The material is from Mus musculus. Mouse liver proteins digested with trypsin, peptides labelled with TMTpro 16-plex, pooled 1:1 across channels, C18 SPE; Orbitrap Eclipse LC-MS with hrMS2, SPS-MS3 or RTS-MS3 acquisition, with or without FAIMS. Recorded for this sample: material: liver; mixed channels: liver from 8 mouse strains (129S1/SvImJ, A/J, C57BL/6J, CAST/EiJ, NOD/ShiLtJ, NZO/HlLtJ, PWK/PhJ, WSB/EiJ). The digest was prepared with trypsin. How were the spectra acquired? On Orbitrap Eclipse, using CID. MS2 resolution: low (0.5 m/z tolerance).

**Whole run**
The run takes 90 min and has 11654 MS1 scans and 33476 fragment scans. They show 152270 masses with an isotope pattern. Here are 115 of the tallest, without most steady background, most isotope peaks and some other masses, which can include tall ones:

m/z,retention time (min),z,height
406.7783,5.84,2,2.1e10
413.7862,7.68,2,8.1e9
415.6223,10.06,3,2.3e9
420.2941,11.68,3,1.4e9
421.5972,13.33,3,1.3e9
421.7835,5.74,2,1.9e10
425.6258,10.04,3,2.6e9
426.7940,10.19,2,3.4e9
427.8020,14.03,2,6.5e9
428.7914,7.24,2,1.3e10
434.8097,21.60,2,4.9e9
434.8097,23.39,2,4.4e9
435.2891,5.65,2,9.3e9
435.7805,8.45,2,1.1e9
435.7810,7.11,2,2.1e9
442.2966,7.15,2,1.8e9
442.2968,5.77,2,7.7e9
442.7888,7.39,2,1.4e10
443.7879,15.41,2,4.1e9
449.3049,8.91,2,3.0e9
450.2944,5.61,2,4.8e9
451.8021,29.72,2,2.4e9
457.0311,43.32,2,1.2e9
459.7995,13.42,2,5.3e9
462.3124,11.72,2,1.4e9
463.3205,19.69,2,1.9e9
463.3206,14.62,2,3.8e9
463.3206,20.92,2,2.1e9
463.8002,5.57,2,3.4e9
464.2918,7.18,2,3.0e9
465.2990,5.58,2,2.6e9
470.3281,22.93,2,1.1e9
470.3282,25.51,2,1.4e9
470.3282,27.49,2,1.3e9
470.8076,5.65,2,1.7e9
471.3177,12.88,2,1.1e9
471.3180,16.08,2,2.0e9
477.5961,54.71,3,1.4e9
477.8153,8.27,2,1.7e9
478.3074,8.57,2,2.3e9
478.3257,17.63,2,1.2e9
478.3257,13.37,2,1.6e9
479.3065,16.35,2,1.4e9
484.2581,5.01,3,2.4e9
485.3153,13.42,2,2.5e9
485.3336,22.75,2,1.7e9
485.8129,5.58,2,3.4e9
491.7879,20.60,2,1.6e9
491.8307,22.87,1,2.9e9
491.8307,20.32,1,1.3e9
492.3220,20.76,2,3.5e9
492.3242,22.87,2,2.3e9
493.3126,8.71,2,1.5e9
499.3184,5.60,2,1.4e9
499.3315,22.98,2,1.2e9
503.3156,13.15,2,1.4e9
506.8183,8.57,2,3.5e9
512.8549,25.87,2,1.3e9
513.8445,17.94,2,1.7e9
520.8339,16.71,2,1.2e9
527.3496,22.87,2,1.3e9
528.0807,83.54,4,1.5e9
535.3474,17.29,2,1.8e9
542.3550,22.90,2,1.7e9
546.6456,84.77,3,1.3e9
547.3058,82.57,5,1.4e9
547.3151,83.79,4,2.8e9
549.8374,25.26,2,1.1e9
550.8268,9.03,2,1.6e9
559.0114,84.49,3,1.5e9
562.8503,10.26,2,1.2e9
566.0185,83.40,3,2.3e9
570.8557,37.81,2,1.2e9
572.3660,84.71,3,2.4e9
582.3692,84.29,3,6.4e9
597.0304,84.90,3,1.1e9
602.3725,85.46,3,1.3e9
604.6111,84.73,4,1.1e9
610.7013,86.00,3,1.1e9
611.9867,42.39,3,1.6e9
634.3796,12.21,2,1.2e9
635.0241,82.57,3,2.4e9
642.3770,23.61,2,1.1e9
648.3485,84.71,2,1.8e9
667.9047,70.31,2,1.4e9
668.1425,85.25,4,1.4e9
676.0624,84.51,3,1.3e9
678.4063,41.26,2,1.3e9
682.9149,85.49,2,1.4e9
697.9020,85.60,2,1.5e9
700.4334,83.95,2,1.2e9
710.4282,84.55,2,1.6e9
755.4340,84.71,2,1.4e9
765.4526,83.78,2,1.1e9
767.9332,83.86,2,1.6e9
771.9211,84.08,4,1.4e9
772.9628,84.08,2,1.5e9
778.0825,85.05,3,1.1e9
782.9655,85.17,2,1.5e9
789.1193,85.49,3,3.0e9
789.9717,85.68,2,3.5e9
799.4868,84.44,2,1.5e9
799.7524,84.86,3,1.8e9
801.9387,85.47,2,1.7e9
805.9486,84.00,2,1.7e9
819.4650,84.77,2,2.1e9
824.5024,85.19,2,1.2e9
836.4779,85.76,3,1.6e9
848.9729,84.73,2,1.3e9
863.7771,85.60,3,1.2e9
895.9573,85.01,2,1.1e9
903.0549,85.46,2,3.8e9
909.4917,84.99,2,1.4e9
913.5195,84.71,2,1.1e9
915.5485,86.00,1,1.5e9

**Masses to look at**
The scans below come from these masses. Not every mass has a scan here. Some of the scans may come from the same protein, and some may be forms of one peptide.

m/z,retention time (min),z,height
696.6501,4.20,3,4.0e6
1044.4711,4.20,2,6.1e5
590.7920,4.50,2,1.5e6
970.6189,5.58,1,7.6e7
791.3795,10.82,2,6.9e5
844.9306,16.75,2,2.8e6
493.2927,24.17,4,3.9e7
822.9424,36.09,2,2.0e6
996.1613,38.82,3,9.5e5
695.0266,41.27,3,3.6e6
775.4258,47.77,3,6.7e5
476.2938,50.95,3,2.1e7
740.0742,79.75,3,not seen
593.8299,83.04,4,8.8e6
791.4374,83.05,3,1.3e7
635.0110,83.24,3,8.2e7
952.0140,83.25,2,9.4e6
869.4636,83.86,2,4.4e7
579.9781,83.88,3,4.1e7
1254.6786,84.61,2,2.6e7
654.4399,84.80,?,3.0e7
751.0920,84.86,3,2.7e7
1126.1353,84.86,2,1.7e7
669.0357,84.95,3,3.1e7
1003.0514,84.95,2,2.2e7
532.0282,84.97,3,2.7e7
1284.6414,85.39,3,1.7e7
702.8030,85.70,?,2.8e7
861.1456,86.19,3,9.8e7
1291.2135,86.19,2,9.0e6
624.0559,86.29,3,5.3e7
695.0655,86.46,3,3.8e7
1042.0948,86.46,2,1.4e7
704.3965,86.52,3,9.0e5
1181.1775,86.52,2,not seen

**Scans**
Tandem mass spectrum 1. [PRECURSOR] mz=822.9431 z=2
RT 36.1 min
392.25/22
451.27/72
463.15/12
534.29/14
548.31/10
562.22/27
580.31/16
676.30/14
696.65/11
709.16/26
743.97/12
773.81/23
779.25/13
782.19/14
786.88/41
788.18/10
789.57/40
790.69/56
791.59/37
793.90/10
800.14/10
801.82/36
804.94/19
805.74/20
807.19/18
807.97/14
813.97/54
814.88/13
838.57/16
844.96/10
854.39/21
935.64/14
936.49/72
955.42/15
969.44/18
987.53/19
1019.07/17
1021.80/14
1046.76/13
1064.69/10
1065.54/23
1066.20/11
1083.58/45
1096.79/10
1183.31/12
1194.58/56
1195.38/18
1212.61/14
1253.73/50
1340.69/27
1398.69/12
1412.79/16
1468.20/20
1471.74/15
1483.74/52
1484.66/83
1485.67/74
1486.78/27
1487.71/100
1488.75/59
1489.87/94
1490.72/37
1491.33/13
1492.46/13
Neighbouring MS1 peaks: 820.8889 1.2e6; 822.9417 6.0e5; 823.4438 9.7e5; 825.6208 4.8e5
Marked peaks: 451.27 [y1+]; 580.31 [y2+]; 838.57 [y4+]; 969.44 [y5+]; 1083.58 [y6+]; 1253.73 [y8+]; 392.25 [b1+]; 463.15 [b2+]; 562.22 [b3+]; 676.30 [b4+]; 936.49 [b6+]; 1065.54 [b7+]; 1194.58 [b8+]; 534.29 [a3+]; 813.97 [precursor-H2O++]; 1195.38 [b8+ isotope]
Assignment: [TMTpro]-SAVNMEEEK[TMTpro], near certain

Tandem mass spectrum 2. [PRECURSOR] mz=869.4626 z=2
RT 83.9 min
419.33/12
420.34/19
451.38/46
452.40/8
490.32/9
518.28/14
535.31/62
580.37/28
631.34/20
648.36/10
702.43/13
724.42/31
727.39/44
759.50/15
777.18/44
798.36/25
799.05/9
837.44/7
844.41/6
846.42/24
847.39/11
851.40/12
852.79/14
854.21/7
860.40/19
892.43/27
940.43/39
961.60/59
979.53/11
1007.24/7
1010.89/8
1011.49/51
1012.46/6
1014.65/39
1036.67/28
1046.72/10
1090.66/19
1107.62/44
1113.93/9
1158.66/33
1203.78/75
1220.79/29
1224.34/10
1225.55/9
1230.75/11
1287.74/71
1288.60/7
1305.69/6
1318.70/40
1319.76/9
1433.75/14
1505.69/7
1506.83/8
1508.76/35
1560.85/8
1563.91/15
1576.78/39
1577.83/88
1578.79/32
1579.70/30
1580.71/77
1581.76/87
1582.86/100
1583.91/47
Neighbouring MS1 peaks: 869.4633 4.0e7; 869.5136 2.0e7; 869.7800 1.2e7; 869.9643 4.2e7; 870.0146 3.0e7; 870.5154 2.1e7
Marked peaks: 451.38 [y1+]; 580.37 [y2+]; 727.39 [y3+]; 798.36 [y4+]; 961.60 [y5+]; 1090.66 [y6+]; 1203.78 [y7+]; 1318.70 [y8+]; 420.34 [b1+]; 535.31 [b2+]; 648.36 [b3+]; 940.43 [b5+]; 1011.49 [b6+]; 1158.66 [b7+]; 1287.74 [b8+]; 759.50 [b4-H2O+]; 860.40 [precursor-H2O++]; 452.40 [y1+ isotope]; 1012.46 [b6+ isotope]; 1288.60 [b8+ isotope]; 1319.76 [y8+ isotope]
Assignment: [TMTpro]-DDLEYAFEK[TMTpro], near certain

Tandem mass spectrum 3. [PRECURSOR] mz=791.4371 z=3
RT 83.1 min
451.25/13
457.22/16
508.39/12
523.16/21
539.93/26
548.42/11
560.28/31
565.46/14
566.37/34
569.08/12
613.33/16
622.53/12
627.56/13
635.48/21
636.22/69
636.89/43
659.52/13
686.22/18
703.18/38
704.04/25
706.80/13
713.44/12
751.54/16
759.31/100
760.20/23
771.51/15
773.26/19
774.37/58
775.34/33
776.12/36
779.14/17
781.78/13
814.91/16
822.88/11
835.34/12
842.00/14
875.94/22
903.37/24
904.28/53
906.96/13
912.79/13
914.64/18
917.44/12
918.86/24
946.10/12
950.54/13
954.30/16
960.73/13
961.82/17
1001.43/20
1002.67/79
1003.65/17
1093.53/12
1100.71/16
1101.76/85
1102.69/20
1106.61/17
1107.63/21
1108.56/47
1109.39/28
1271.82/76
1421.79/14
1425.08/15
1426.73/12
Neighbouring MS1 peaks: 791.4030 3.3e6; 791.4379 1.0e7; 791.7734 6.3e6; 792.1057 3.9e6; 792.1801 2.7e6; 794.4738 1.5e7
Marked peaks: 451.25 [y1+]; 566.37 [y2+]; 703.18 [y3+]; 1271.82 [y8+]; 636.22 [y8++]; 906.96 [y13++]; 560.28 [b3+]; 659.52 [b4+]; 774.37 [b5+]; 903.37 [b6+]; 1002.67 [b7+]; 1101.76 [b8+]; 835.34 [b13++]; 904.28 [b14++]; 961.82 [b15++]; 686.22 [y9++ or y3-NH3+]; 775.34 [b5+ isotope]; 1003.65 [b7+ isotope]; 1102.69 [b8+ isotope]
Assignment: [TMTpro]-VGVVDEVVPEDQVHS[Formyl]K[TMTpro], very likely

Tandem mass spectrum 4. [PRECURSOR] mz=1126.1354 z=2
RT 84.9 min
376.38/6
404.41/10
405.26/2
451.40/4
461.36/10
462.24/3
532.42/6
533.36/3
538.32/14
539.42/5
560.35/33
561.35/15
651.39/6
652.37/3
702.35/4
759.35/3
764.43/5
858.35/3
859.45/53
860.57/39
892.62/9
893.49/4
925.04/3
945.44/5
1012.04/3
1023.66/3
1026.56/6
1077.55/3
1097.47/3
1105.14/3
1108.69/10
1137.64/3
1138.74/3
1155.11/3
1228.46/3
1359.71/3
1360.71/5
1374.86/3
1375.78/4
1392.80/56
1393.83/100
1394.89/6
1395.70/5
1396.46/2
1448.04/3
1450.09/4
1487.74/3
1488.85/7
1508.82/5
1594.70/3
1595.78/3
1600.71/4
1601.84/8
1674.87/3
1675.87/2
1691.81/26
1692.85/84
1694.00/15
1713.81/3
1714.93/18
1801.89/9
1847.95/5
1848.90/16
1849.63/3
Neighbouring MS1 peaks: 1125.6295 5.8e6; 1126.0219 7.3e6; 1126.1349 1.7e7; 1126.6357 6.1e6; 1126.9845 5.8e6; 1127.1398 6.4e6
Marked peaks: 451.40 [y1+]; 538.32 [y2+]; 651.39 [y3+]; 764.43 [y4+]; 892.62 [y6+]; 1023.66 [y7+]; 1137.64 [y8+]; 1392.80 [y11+]; 1594.70 [y13+]; 1691.81 [y14+]; 1847.95 [y16+]; 404.41 [b1+]; 461.36 [b2+]; 560.35 [b3+]; 859.45 [b6+]; 1359.71 [b11+]; 1487.74 [b13+]; 1600.71 [b14+]; 1713.81 [b15+]; 1374.86 [y11-H2O+]; 1375.78 [y11-NH3+]; 1674.87 [y14-NH3+]; 1026.56 [b8-NH3+]; 376.38 [a1+]; 532.42 [a3+]; 405.26 [b1+ isotope]; 462.24 [b2+ isotope]; 539.42 [y2+ isotope]; 561.35 [b3+ isotope]; 893.49 [y6+ isotope]; 1595.78 [y13+ isotope]; 1675.87 [y14-NH3+ isotope]
Assignment: [TMTpro]-VGVPSDPSANMGALISK[TMTpro], near certain

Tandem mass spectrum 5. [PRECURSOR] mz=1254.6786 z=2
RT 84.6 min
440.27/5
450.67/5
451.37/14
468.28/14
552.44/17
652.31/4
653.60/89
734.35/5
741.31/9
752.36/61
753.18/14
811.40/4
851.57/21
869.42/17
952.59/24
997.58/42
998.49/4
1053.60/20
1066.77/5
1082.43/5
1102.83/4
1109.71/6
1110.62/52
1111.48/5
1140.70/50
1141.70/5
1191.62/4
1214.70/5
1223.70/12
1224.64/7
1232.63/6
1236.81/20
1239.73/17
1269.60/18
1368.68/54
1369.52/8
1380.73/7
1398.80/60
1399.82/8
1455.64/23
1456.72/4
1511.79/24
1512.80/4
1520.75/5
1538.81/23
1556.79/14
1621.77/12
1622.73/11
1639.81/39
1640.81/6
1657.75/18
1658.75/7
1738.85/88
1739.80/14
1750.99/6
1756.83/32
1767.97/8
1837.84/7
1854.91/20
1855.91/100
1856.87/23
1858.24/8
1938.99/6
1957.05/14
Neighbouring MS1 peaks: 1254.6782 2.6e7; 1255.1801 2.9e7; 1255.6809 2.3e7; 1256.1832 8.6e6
Marked peaks: 451.37 [y1+]; 552.44 [y2+]; 752.36 [y4+]; 851.57 [y5+]; 952.59 [y6+]; 1053.60 [y7+]; 1140.70 [y8+]; 1269.60 [y9+]; 1398.80 [y10+]; 1511.79 [y11+]; 1639.81 [y12+]; 1767.97 [y13+]; 1854.91 [y14+]; 468.28 [b1+]; 741.31 [b3+]; 869.42 [b4+]; 997.58 [b5+]; 1110.62 [b6+]; 1239.73 [b7+]; 1368.68 [b8+]; 1455.64 [b9+]; 1556.79 [b10+]; 1657.75 [b11+]; 1756.83 [b12+]; 1855.91 [b13+]; 1957.05 [b14+]; 734.35 [y4-H2O+]; 1380.73 [y10-H2O+]; 1621.77 [y12-H2O+]; 811.40 [y12-H2O++]; 1750.99 [y13-NH3+]; 1538.81 [b10-H2O+]; 1738.85 [b12-H2O+]; 1837.84 [b13-H2O+]; 1938.99 [b14-H2O+]; 440.27 [a1+]; 1082.43 [a6+]; 753.18 [y4+ isotope]; 998.49 [b5+ isotope]; 1111.48 [b6+ isotope]; 1141.70 [y8+ isotope]; 1369.52 [b8+ isotope]; 1399.82 [y10+ isotope]; 1456.72 [b9+ isotope]; 1512.80 [y11+ isotope]; 1622.73 [y12-H2O+ isotope]; 1658.75 [b11+ isotope]; 1856.87 [b13+ isotope]
Assignment: [TMTpro]-YWSQQIEESTTVVTTK[TMTpro], near certain

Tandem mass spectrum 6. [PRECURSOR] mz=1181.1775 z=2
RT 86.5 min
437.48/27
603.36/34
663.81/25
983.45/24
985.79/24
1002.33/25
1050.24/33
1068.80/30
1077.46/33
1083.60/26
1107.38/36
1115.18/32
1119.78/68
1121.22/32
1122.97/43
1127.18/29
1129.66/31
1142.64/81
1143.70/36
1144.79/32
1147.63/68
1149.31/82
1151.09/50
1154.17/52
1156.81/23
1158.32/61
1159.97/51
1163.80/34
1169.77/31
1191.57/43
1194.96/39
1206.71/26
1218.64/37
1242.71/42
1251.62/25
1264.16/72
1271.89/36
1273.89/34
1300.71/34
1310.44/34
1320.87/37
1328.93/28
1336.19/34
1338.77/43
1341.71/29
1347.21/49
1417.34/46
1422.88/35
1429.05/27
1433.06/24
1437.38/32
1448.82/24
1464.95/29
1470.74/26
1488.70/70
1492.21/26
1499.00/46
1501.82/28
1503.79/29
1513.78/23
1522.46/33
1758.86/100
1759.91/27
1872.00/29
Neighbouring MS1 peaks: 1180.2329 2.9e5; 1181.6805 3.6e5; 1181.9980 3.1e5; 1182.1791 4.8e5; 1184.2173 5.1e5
Marked peaks: 1242.71 [y11+]; 1341.71 [y12+]; 1488.70 [y13+]; 1758.86 [y16+]; 1872.00 [y17+]; 603.36 [b3+]; 1119.78 [b8+]; 1206.71 [b9+]; 1448.82 [b11+]; 1470.74 [y13-H2O+]; 1002.33 [b7-H2O+]; 1759.91 [y16+ isotope]
Assignment: [TMTpro]-NALGNVFVSELLEALAQLR, very likely

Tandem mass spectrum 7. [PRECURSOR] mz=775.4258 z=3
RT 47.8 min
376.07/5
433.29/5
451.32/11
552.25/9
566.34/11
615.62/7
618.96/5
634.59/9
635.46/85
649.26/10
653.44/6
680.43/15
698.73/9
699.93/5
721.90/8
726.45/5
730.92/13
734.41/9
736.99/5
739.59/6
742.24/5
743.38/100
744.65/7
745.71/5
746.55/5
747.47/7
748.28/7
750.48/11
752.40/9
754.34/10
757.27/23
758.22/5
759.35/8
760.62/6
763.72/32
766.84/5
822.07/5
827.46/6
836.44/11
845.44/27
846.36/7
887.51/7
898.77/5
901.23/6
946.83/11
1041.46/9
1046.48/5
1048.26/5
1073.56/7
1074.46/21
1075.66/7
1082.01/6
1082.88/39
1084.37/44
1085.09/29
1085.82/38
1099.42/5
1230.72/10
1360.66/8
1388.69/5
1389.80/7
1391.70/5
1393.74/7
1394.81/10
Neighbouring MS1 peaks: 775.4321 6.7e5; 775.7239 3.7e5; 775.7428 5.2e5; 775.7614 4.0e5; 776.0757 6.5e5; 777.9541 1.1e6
Marked peaks: 451.32 [y1+]; 635.46 [y3+]; 763.72 [y4+]; 649.26 [b4+]; 1074.46 [b8+]; 566.34 [b9++]; 1230.72 [b10+]; 680.43 [b11++]; 730.92 [b12++]; 827.46 [b6-H2O+]; 721.90 [b12-H2O++]; 836.44 [b14-H2O++]; 845.44 [b6+ or b14++]; 1075.66 [b8+ isotope]
Assignment: [TMTpro]-ADGTPVTQGVETTQPSK[TMTpro], near certain

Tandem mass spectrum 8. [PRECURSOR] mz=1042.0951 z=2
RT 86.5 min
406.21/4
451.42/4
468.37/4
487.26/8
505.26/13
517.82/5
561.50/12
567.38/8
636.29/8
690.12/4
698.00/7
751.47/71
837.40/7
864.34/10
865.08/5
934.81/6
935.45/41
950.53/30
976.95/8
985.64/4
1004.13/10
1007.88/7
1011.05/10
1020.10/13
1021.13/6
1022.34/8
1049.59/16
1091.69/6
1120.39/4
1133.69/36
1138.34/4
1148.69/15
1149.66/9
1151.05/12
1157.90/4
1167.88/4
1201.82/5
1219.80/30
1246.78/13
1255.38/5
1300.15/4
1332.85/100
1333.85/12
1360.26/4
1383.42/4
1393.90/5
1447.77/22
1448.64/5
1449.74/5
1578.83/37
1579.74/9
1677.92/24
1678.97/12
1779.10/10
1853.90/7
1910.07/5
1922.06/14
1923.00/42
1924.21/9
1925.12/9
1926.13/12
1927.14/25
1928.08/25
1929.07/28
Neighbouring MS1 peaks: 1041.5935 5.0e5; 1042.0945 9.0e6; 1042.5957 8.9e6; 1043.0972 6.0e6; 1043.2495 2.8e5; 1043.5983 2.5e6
Marked peaks: 561.50 [y5+]; 837.40 [y7+]; 950.53 [y8+]; 1049.59 [y9+]; 1148.69 [y10+]; 1219.80 [y11+]; 1332.85 [y12+]; 1447.77 [y13+]; 1578.83 [y14+]; 1677.92 [y15+]; 406.21 [b1+]; 505.26 [b2+]; 636.29 [b3+]; 751.47 [b4+]; 864.34 [b5+]; 935.45 [b6+]; 1133.69 [b8+]; 1246.78 [b9+]; 1393.90 [b10+]; 1201.82 [y11-H2O+]; 487.26 [b2-H2O+]; 1149.66 [y10+ isotope]; 1333.85 [y12+ isotope]; 1448.64 [y13+ isotope]; 1579.74 [y14+ isotope]; 1678.97 [y15+ isotope]
Assignment: [TMTpro]-TVMDLAVVLFETATLR, near certain

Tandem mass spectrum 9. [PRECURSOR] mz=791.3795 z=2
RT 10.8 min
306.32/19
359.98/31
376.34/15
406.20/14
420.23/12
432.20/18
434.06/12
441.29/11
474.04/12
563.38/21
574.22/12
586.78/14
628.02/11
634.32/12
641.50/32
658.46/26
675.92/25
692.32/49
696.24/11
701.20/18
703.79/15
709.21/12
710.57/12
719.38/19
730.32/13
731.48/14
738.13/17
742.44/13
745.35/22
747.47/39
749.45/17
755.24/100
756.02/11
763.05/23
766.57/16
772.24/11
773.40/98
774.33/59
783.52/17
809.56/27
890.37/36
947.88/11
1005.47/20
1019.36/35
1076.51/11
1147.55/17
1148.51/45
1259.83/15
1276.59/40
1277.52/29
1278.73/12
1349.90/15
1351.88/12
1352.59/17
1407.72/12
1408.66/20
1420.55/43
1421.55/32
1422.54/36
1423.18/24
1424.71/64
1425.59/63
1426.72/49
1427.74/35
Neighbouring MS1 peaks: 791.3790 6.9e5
Marked peaks: 634.32 [y6+]; 890.37 [y9+]; 1019.36 [y10+]; 1148.51 [y11+]; 563.38 [b2+]; 692.32 [b3+]; 749.45 [b4+]; 1005.47 [b7+]; 1076.51 [b8+]; 1147.55 [b9+]; 1276.59 [b10+]; 1407.72 [b11+]; 406.20 [a1+]; 1277.52 [b10+ isotope]
Assignment: [TMTpro]-EEEGQAGAAEMR, near certain

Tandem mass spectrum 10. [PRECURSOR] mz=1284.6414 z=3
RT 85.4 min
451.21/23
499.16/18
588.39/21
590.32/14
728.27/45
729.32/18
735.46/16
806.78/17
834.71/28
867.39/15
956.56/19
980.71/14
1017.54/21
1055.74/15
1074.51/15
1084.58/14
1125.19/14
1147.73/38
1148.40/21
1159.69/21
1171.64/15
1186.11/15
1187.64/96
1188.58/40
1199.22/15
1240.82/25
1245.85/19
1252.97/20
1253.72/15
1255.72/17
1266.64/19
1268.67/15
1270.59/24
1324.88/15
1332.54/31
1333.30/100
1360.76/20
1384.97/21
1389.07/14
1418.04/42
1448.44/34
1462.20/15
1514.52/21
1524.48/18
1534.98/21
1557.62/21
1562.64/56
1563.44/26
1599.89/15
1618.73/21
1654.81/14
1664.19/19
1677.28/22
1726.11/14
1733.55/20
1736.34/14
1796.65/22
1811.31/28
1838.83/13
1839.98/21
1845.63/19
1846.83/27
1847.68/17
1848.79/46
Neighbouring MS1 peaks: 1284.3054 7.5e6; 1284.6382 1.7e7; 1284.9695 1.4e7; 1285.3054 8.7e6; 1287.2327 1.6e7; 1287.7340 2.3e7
Marked peaks: 499.16 [y5+]; 728.27 [y7+]; 956.56 [y9+]; 1084.58 [y10+]; 1360.76 [y12+]; 1147.73 [y20++]; 1240.82 [y21++]; 1332.54 [y23++]; 1389.07 [y24++]; 1418.04 [y25++]; 1055.74 [y28+++]; 590.32 [b3+]; 1017.54 [b7+]; 1074.51 [b8+]; 1187.64 [b9+]; 1557.62 [b12+]; 1654.81 [b13+]; 1448.44 [b23++]; 1562.64 [b25++]; 1677.28 [b27++]; 1838.83 [b31++]; 1266.64 [b10-H2O+]; 1848.79 [b15-H2O+]; 729.32 [y7+ isotope]; 1188.58 [b9+ isotope]
Assignment: [TMTpro]-NGNPNSEGLPSWPVLDHDEQYLQLDTQPAVGR as its M+1 isotope, very likely

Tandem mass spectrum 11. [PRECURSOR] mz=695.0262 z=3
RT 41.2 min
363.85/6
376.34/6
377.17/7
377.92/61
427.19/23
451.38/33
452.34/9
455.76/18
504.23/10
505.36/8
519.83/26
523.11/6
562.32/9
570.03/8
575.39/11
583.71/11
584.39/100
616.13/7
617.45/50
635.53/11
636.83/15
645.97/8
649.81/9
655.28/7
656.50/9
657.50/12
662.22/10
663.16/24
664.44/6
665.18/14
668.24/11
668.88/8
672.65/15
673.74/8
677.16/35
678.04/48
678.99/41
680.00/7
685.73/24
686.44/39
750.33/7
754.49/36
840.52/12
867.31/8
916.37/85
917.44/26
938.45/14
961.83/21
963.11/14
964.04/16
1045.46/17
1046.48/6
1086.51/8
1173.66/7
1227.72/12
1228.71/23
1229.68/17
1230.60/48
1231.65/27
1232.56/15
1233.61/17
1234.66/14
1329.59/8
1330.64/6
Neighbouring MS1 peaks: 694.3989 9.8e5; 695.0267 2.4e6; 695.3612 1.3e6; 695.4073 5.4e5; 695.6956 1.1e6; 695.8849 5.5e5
Marked peaks: 376.34 [y3+]; 562.32 [y4+]; 916.37 [y7+]; 1045.46 [y8+]; 523.11 [y8++]; 1173.66 [y9+]; 1230.60 [y10+]; 616.13 [y10++]; 1329.59 [y11+]; 504.23 [b2+]; 617.45 [b3+]; 754.49 [b4+]; 377.92 [b4++]; 455.76 [b6++]; 519.83 [b7++]; 584.39 [b8++]; 656.50 [y11-H2O++]; 575.39 [b8-H2O++]; 917.44 [y7+ isotope]; 1046.48 [y8+ isotope]; 1231.65 [y10+ isotope]; 1330.64 [y11+ isotope]
Assignment: [TMTpro]-QAIHVGQEPEQWNSR, near certain

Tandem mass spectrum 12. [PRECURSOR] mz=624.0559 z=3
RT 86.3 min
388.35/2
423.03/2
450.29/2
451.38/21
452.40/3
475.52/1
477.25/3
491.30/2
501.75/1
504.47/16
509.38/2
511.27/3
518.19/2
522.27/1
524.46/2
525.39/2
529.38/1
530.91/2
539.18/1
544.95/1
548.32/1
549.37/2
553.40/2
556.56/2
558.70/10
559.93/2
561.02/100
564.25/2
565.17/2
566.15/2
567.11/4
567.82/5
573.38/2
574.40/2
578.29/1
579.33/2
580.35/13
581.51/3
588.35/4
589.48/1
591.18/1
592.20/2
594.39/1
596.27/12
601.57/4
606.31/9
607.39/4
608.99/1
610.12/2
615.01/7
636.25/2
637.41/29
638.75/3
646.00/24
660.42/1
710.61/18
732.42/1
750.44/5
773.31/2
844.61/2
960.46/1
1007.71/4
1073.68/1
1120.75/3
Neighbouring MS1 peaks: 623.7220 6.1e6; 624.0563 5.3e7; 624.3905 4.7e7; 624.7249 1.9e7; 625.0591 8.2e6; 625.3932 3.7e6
Marked peaks: 451.38 [y1+]; 580.35 [y2+]; 637.41 [y3+]; 750.44 [y4+]; 606.31 [y8++]; 844.61 [b5+]; 1007.71 [b6+]; 504.47 [b6++]; 1120.75 [b7+]; 561.02 [b7++]; 646.00 [b9++]; 710.61 [b10++]; 452.40 [y1+ isotope]; 581.51 [y2+ isotope]
Assignment: [TMTpro]-LELLAYLLGEK[TMTpro], near certain

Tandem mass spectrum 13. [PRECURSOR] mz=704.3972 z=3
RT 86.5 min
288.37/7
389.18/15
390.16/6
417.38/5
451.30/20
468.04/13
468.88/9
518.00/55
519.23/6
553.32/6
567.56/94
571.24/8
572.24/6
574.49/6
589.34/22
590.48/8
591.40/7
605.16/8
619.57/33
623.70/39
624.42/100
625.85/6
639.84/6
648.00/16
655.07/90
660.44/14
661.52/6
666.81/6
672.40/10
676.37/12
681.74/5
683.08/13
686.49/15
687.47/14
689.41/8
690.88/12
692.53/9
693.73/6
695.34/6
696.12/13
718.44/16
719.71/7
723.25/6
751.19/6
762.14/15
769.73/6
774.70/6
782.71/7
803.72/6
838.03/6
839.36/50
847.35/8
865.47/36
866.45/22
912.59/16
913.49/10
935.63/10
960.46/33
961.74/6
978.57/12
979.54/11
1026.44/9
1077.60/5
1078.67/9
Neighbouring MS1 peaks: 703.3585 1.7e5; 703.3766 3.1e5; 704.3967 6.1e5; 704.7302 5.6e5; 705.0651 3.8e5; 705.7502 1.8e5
Against scan 8, the neutral mass is about 27.99 Da heavier. Shared peaks include that scan's b6+. Shifted by that mass: scan 8's y5+ to 589.34, y7+ to 865.47, y8+ to 978.57, y9+ to 1077.60.
Marked peaks: 288.37 [y2+]; 389.18 [y3+]; 589.34 [y5+]; 718.44 [y6+]; 865.47 [y7+]; 978.57 [y8+]; 1077.60 [y9+]; 935.63 [b6+]; 518.00 [b7++]; 567.56 [b8++]; 762.14 [b11++]; 912.59 [b14++]; 390.16 [y3+ isotope]; 590.48 [y5+ isotope]; 866.45 [y7+ isotope]
Assignment: [TMTpro]-TVMDLAVVLFET[Formyl]ATLR, toss-up or [TMTpro]-TVMDLAVVLFETAT[Formyl]LR, toss-up

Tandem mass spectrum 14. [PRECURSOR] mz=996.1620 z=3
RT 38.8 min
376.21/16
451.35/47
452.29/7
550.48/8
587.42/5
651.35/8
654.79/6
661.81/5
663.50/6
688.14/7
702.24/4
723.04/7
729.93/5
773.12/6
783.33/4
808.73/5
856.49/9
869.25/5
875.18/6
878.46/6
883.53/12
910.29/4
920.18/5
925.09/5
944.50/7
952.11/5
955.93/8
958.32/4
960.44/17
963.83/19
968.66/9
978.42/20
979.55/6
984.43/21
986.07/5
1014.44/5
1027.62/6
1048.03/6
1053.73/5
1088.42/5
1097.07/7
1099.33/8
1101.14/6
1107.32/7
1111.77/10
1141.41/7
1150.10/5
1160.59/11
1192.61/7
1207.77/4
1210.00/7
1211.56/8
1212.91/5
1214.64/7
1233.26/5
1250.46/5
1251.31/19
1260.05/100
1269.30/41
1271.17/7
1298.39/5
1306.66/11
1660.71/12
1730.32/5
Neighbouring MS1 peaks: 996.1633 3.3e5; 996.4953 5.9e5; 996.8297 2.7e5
Marked peaks: 451.35 [y1+]; 550.48 [y2+]; 651.35 [y3+]; 1111.77 [y8+]; 773.12 [y12++]; 944.50 [y16++]; 1150.10 [y21++]; 376.21 [b1+]; 587.42 [b3+]; 856.49 [b6+]; 1660.71 [b15+]; 878.46 [y15-H2O++]; 1210.00 [b23-H2O++]; 1260.05 [b24-H2O++]; 452.29 [y1+ isotope]
Assignment: [TMTpro]-APNTPAS[Formyl]GANGDGSMSQTQSGSTVK[TMTpro], toss-up or [TMTpro]-APNTPASGANGDGS[Formyl]MSQTQSGSTVK[TMTpro], long shot or [TMTpro]-APNTPASGANGDGSMSQTQS[Formyl]GSTVK[TMTpro], long shot or [TMTpro]-APNTPASGANGDGSMSQTQSGS[Formyl]TVK[TMTpro], long shot

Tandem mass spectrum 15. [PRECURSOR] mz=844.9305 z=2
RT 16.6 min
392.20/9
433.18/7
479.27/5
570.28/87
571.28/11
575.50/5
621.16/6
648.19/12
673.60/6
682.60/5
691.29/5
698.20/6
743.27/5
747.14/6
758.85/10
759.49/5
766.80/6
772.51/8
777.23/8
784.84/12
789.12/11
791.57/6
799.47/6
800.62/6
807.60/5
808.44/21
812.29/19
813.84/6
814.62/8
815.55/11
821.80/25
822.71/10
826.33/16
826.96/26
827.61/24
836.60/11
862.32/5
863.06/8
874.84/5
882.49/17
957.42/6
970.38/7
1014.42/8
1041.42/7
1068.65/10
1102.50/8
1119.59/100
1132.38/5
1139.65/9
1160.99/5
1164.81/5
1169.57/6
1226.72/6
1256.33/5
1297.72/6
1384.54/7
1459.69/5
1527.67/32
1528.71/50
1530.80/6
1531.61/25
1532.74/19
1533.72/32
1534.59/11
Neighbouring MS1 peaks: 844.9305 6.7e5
Marked peaks: 648.19 [y8+]; 882.49 [y10+]; 1068.65 [y12+]; 1139.65 [y13+]; 570.28 [y13++]; 1297.72 [y15+]; 392.20 [b1+]; 479.27 [b2+]; 807.60 [b6+]; 970.38 [b7+]; 1041.42 [b8+]; 1169.57 [b10+]; 1226.72 [b11+]
Assignment: [TMTpro]-SSAASVYAGAGGSGSR, near certain

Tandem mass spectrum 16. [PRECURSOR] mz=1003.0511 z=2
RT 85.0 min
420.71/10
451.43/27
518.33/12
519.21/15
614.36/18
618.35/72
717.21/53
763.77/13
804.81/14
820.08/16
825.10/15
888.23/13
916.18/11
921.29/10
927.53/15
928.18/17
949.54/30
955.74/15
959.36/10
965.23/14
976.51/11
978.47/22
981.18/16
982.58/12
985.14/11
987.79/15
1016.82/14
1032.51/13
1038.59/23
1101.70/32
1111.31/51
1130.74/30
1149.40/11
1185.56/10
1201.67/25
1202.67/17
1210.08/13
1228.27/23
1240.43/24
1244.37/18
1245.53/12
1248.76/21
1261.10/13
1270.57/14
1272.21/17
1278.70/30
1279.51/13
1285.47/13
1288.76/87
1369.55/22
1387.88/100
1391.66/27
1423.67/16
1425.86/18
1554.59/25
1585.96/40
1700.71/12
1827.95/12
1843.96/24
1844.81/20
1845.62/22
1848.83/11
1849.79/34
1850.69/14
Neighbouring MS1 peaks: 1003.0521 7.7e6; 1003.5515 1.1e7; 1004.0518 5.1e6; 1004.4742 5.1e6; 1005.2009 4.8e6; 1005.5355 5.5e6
Marked peaks: 451.43 [y1+]; 614.36 [y2+]; 1038.59 [y5+]; 1201.67 [y6+]; 1288.76 [y7+]; 1387.88 [y8+]; 1585.96 [y10+]; 519.21 [b2+]; 618.35 [b3+]; 717.21 [b4+]; 1130.74 [b7+]; 1391.66 [b9+]; 949.54 [b6-H2O+]; 1202.67 [y6+ isotope]
Assignment: [TMTpro]-DVVVSYYNFYK[TMTpro], near certain

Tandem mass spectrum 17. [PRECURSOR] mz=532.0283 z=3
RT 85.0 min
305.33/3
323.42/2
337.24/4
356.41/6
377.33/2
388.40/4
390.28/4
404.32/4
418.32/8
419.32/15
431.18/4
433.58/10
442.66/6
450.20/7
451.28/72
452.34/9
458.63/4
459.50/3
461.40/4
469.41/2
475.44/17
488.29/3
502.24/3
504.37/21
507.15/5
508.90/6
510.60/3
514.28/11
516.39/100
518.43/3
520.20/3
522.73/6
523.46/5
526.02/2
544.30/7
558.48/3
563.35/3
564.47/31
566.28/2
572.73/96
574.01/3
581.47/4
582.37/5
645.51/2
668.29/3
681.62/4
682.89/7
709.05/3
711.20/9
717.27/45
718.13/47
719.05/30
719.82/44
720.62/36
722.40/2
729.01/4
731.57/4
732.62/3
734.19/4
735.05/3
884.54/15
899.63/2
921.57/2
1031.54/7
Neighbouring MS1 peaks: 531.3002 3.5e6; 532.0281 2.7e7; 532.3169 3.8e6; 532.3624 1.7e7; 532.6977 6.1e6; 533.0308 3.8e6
Marked peaks: 451.28 [y1+]; 564.47 [y2+]; 711.20 [y3+]; 921.57 [y5+]; 461.40 [y5++]; 404.32 [b1+]; 572.73 [b7++]; 645.51 [a3+]; 452.34 [y1+ isotope]
Assignment: [TMTpro]-VIRPLFLK[TMTpro], very likely

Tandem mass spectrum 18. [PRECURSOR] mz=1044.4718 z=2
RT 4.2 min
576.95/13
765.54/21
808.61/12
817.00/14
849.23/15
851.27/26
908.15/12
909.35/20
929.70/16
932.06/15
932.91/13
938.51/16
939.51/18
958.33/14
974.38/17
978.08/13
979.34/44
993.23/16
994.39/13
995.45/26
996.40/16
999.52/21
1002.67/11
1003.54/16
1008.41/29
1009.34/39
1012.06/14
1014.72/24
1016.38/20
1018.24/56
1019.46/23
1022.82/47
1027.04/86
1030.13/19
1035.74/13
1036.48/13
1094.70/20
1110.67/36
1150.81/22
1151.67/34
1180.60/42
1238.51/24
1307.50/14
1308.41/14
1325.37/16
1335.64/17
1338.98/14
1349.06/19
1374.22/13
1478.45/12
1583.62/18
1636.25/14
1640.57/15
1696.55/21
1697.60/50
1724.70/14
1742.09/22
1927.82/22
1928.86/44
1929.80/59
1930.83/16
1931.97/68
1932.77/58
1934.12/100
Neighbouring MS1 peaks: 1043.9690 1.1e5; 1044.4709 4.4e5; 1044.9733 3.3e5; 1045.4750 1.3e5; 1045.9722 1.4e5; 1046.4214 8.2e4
Marked peaks: 938.51 [y9+]; 995.45 [y10+]; 1180.60 [y13+]; 1696.55 [y21+]; 851.27 [b8+]; 908.15 [b9+]; 979.34 [b10+]; 1036.48 [b11+]; 1307.50 [y15-NH3+]; 1035.74 [precursor-H2O++]; 996.40 [y10+ isotope]; 1308.41 [y15-NH3+ isotope]
Assignment: [TMTpro]-SGGGGGSSGAGGGPSC[Carbamidomethyl]GTSSSR, very likely

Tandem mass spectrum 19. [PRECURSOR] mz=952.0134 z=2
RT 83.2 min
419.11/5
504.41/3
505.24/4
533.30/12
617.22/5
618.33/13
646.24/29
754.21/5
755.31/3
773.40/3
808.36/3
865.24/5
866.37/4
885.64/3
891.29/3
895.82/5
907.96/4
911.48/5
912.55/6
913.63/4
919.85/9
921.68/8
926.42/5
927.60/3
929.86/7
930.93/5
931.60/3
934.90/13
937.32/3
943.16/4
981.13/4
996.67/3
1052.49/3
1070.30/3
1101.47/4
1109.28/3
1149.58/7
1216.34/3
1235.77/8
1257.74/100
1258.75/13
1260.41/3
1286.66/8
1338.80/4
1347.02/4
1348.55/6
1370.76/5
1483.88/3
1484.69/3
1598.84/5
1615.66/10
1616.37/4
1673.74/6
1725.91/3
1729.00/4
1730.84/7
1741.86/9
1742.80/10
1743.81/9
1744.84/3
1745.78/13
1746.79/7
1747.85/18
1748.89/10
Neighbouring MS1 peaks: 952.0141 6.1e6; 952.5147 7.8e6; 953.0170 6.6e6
Marked peaks: 617.22 [y5+]; 885.64 [y7+]; 1257.74 [y10+]; 419.11 [b1+]; 533.30 [b2+]; 646.24 [b3+]; 1149.58 [b7+]; 1286.66 [b8+]; 1615.66 [b11+]; 1729.00 [b12+]; 1598.84 [b11-NH3+]; 505.24 [a2+]; 618.33 [a3+]; 943.16 [precursor-H2O++]; 1258.75 [y10+ isotope]
Assignment: [TMTpro]-NNIPFQMHTVELR, near certain

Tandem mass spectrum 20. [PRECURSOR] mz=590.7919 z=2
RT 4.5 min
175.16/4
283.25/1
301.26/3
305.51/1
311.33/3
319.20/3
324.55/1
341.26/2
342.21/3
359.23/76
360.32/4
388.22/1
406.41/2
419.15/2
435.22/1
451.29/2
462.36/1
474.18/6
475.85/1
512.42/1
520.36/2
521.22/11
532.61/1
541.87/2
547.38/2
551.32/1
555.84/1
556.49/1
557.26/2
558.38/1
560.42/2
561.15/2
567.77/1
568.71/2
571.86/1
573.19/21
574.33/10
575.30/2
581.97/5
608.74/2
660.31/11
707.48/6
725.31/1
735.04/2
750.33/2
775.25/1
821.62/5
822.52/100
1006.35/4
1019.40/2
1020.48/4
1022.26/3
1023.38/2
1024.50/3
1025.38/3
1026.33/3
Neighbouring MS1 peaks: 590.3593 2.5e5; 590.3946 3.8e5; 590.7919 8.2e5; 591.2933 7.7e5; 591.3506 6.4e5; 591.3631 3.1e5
Marked peaks: 175.16 [y1+]; 359.23 [y3+]; 474.18 [y4+]; 660.31 [y6+]; 521.22 [b2+]; 707.48 [b4+]; 822.52 [b5+]; 1006.35 [b7+]; 341.26 [y3-H2O+]; 342.21 [y3-NH3+]; 581.97 [precursor-H2O++]; 360.32 [y3+ isotope]
Assignment: [TMTpro]-TDGEDPSR, near certain

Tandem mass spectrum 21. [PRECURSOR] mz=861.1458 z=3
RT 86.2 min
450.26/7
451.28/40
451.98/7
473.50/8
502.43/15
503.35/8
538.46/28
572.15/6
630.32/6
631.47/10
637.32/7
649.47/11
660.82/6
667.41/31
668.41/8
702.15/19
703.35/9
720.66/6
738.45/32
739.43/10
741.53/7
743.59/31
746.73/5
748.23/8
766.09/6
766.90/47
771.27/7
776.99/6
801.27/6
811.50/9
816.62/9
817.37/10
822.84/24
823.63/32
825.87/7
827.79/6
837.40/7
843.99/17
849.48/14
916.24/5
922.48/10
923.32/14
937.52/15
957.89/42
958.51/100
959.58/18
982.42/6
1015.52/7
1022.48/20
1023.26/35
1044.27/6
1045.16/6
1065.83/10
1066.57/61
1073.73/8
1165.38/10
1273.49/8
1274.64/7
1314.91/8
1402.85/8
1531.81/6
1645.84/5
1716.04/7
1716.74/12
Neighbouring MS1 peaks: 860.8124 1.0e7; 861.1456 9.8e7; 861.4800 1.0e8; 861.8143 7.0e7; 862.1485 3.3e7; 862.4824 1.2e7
Marked peaks: 451.28 [y1+]; 538.46 [y2+]; 667.41 [y3+]; 738.45 [y4+]; 937.52 [y6+]; 816.62 [b5+]; 1073.73 [b7+]; 637.32 [b9++]; 1402.85 [b10+]; 702.15 [b10++]; 1531.81 [b11+]; 766.90 [b11++]; 822.84 [b12++]; 1716.04 [b13+]; 922.48 [b14++]; 958.51 [b15++]; 1022.48 [b16++]; 1065.83 [b17++]; 649.47 [y3-H2O+]; 849.48 [y5-NH3+ or b13-H2O++]; 668.41 [y3+ isotope]; 739.43 [y4+ isotope]
Assignment: [TMTpro]-LADVLEQSLEELAQAESK[TMTpro], near certain

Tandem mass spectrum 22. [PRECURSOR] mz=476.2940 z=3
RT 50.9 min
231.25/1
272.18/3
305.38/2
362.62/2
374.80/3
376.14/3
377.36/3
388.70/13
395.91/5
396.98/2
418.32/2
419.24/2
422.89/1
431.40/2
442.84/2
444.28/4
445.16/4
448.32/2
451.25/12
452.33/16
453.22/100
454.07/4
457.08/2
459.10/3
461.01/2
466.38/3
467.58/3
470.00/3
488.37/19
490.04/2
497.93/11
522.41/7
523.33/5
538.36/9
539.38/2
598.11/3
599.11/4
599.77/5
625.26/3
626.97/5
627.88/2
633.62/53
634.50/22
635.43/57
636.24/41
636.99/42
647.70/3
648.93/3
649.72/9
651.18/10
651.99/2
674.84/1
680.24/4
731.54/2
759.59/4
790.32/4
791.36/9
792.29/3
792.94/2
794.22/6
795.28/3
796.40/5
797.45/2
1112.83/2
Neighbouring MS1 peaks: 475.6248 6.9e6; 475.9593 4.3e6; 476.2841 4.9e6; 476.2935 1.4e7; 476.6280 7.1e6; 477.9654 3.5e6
Marked peaks: 451.25 [y1+]; 538.36 [y2+]; 635.43 [y3+]; 791.36 [y4+]; 453.22 [y5++]; 488.37 [y6++]; 452.33 [b1+]; 539.38 [y2+ isotope]
Assignment: [TMTpro]-M[Oxidation]ALRPSK[TMTpro], near certain

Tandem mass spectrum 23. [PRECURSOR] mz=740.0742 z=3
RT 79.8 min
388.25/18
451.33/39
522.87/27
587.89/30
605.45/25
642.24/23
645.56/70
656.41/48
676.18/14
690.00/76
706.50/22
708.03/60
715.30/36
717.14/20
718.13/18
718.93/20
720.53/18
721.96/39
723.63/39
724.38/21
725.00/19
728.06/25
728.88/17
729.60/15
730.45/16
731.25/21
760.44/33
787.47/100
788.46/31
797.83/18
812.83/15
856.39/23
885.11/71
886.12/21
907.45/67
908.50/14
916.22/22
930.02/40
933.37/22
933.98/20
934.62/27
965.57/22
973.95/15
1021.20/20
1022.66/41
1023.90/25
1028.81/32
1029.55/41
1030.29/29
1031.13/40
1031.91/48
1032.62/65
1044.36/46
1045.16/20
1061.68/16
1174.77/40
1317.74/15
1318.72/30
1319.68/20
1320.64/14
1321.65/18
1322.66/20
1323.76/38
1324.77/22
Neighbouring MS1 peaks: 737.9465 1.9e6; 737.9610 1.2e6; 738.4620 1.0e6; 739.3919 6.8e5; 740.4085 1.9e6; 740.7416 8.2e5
Marked peaks: 388.25 [y3+]; 645.56 [y5+]; 760.44 [y6+]; 907.45 [y7+]; 522.87 [y8++]; 1061.68 [b7+]; 1174.77 [b8+]; 587.89 [b8++]; 656.41 [b9++]; 787.47 [b11++]; 916.22 [b13++]; 965.57 [b14++]; 1022.66 [b15++]; 908.50 [y7+ isotope]
Assignment: [TMTpro]-RPYVIAGLHFDQEVNR, near certain

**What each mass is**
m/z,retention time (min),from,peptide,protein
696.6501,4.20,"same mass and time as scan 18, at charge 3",[TMTpro]-SGGGGGSSGAGGGPSC[Carbamidomethyl]GTSSSR,Spcs2
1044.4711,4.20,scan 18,[TMTpro]-SGGGGGSSGAGGGPSC[Carbamidomethyl]GTSSSR,Spcs2
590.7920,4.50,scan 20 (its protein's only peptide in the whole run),[TMTpro]-TDGEDPSR,Alas1 (rests on one peptide)
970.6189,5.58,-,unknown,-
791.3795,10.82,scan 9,[TMTpro]-EEEGQAGAAEMR,Cdk5rap3
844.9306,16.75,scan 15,[TMTpro]-SSAASVYAGAGGSGSR,Krt18 (or a close relative)
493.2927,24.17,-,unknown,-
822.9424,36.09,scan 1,[TMTpro]-SAVNMEEEK[TMTpro],Man2a1
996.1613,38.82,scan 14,[TMTpro]-APNTPAS[Formyl]GANGDGSMSQTQSGSTVK[TMTpro] (only a guess),"Protease 1 (P15636) of Achromobacter lyticus, a contaminant, if the peptide is right"
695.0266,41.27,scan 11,[TMTpro]-QAIHVGQEPEQWNSR,Cth
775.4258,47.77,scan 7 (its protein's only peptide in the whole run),[TMTpro]-ADGTPVTQGVETTQPSK[TMTpro],Igl (rests on one peptide)
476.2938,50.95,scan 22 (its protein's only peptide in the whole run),[TMTpro]-M[Oxidation]ALRPSK[TMTpro],Tbc1d20 (rests on one peptide)
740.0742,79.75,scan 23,[TMTpro]-RPYVIAGLHFDQEVNR,Pcyt2
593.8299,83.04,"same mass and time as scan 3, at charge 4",[TMTpro]-VGVVDEVVPEDQVHS[Formyl]K[TMTpro],Eci1
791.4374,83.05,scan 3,[TMTpro]-VGVVDEVVPEDQVHS[Formyl]K[TMTpro],Eci1
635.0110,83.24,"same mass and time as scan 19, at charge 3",[TMTpro]-NNIPFQMHTVELR,Gstt1
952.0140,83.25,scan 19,[TMTpro]-NNIPFQMHTVELR,Gstt1
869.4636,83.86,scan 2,[TMTpro]-DDLEYAFEK[TMTpro],Ugt2b1
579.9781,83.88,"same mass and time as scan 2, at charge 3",[TMTpro]-DDLEYAFEK[TMTpro],Ugt2b1
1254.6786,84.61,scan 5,[TMTpro]-YWSQQIEESTTVVTTK[TMTpro],Krt18 (or a close relative)
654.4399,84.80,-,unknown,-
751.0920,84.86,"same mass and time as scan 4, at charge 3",[TMTpro]-VGVPSDPSANMGALISK[TMTpro],Aldh8a1
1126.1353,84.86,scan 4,[TMTpro]-VGVPSDPSANMGALISK[TMTpro],Aldh8a1
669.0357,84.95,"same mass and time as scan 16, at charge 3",[TMTpro]-DVVVSYYNFYK[TMTpro],Sult1a1
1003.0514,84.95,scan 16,[TMTpro]-DVVVSYYNFYK[TMTpro],Sult1a1
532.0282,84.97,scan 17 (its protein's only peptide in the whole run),[TMTpro]-VIRPLFLK[TMTpro],Reep6 (rests on one peptide)
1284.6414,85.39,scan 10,[TMTpro]-NGNPNSEGLPSWPVLDHDEQYLQLDTQPAVGR as its M+1 isotope,Ces2a
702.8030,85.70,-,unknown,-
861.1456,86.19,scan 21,[TMTpro]-LADVLEQSLEELAQAESK[TMTpro],Aldh8a1
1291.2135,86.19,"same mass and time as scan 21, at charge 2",[TMTpro]-LADVLEQSLEELAQAESK[TMTpro],Aldh8a1
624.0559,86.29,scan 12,[TMTpro]-LELLAYLLGEK[TMTpro],Gstk1
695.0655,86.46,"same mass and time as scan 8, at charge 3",[TMTpro]-TVMDLAVVLFETATLR,Hsp90b1
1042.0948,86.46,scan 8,[TMTpro]-TVMDLAVVLFETATLR,Hsp90b1
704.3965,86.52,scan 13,[TMTpro]-TVMDLAVVLFET[Formyl]ATLR (site uncertain),Hsp90b1
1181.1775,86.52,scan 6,[TMTpro]-NALGNVFVSELLEALAQLR,Echdc2

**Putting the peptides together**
- Scans 4 and 21: 2 peptides of 2-aminomuconic semialdehyde dehydrogenase (Aldh8a1, Q8BH00). These scans cover residues 76-93 and 316-332 of its 487 residues.
- Scans 5 and 15: 2 peptides of Keratin, type I cytoskeletal 18 (Krt18, P05784). These scans cover residues 31-46 and 263-278 of its 423 residues.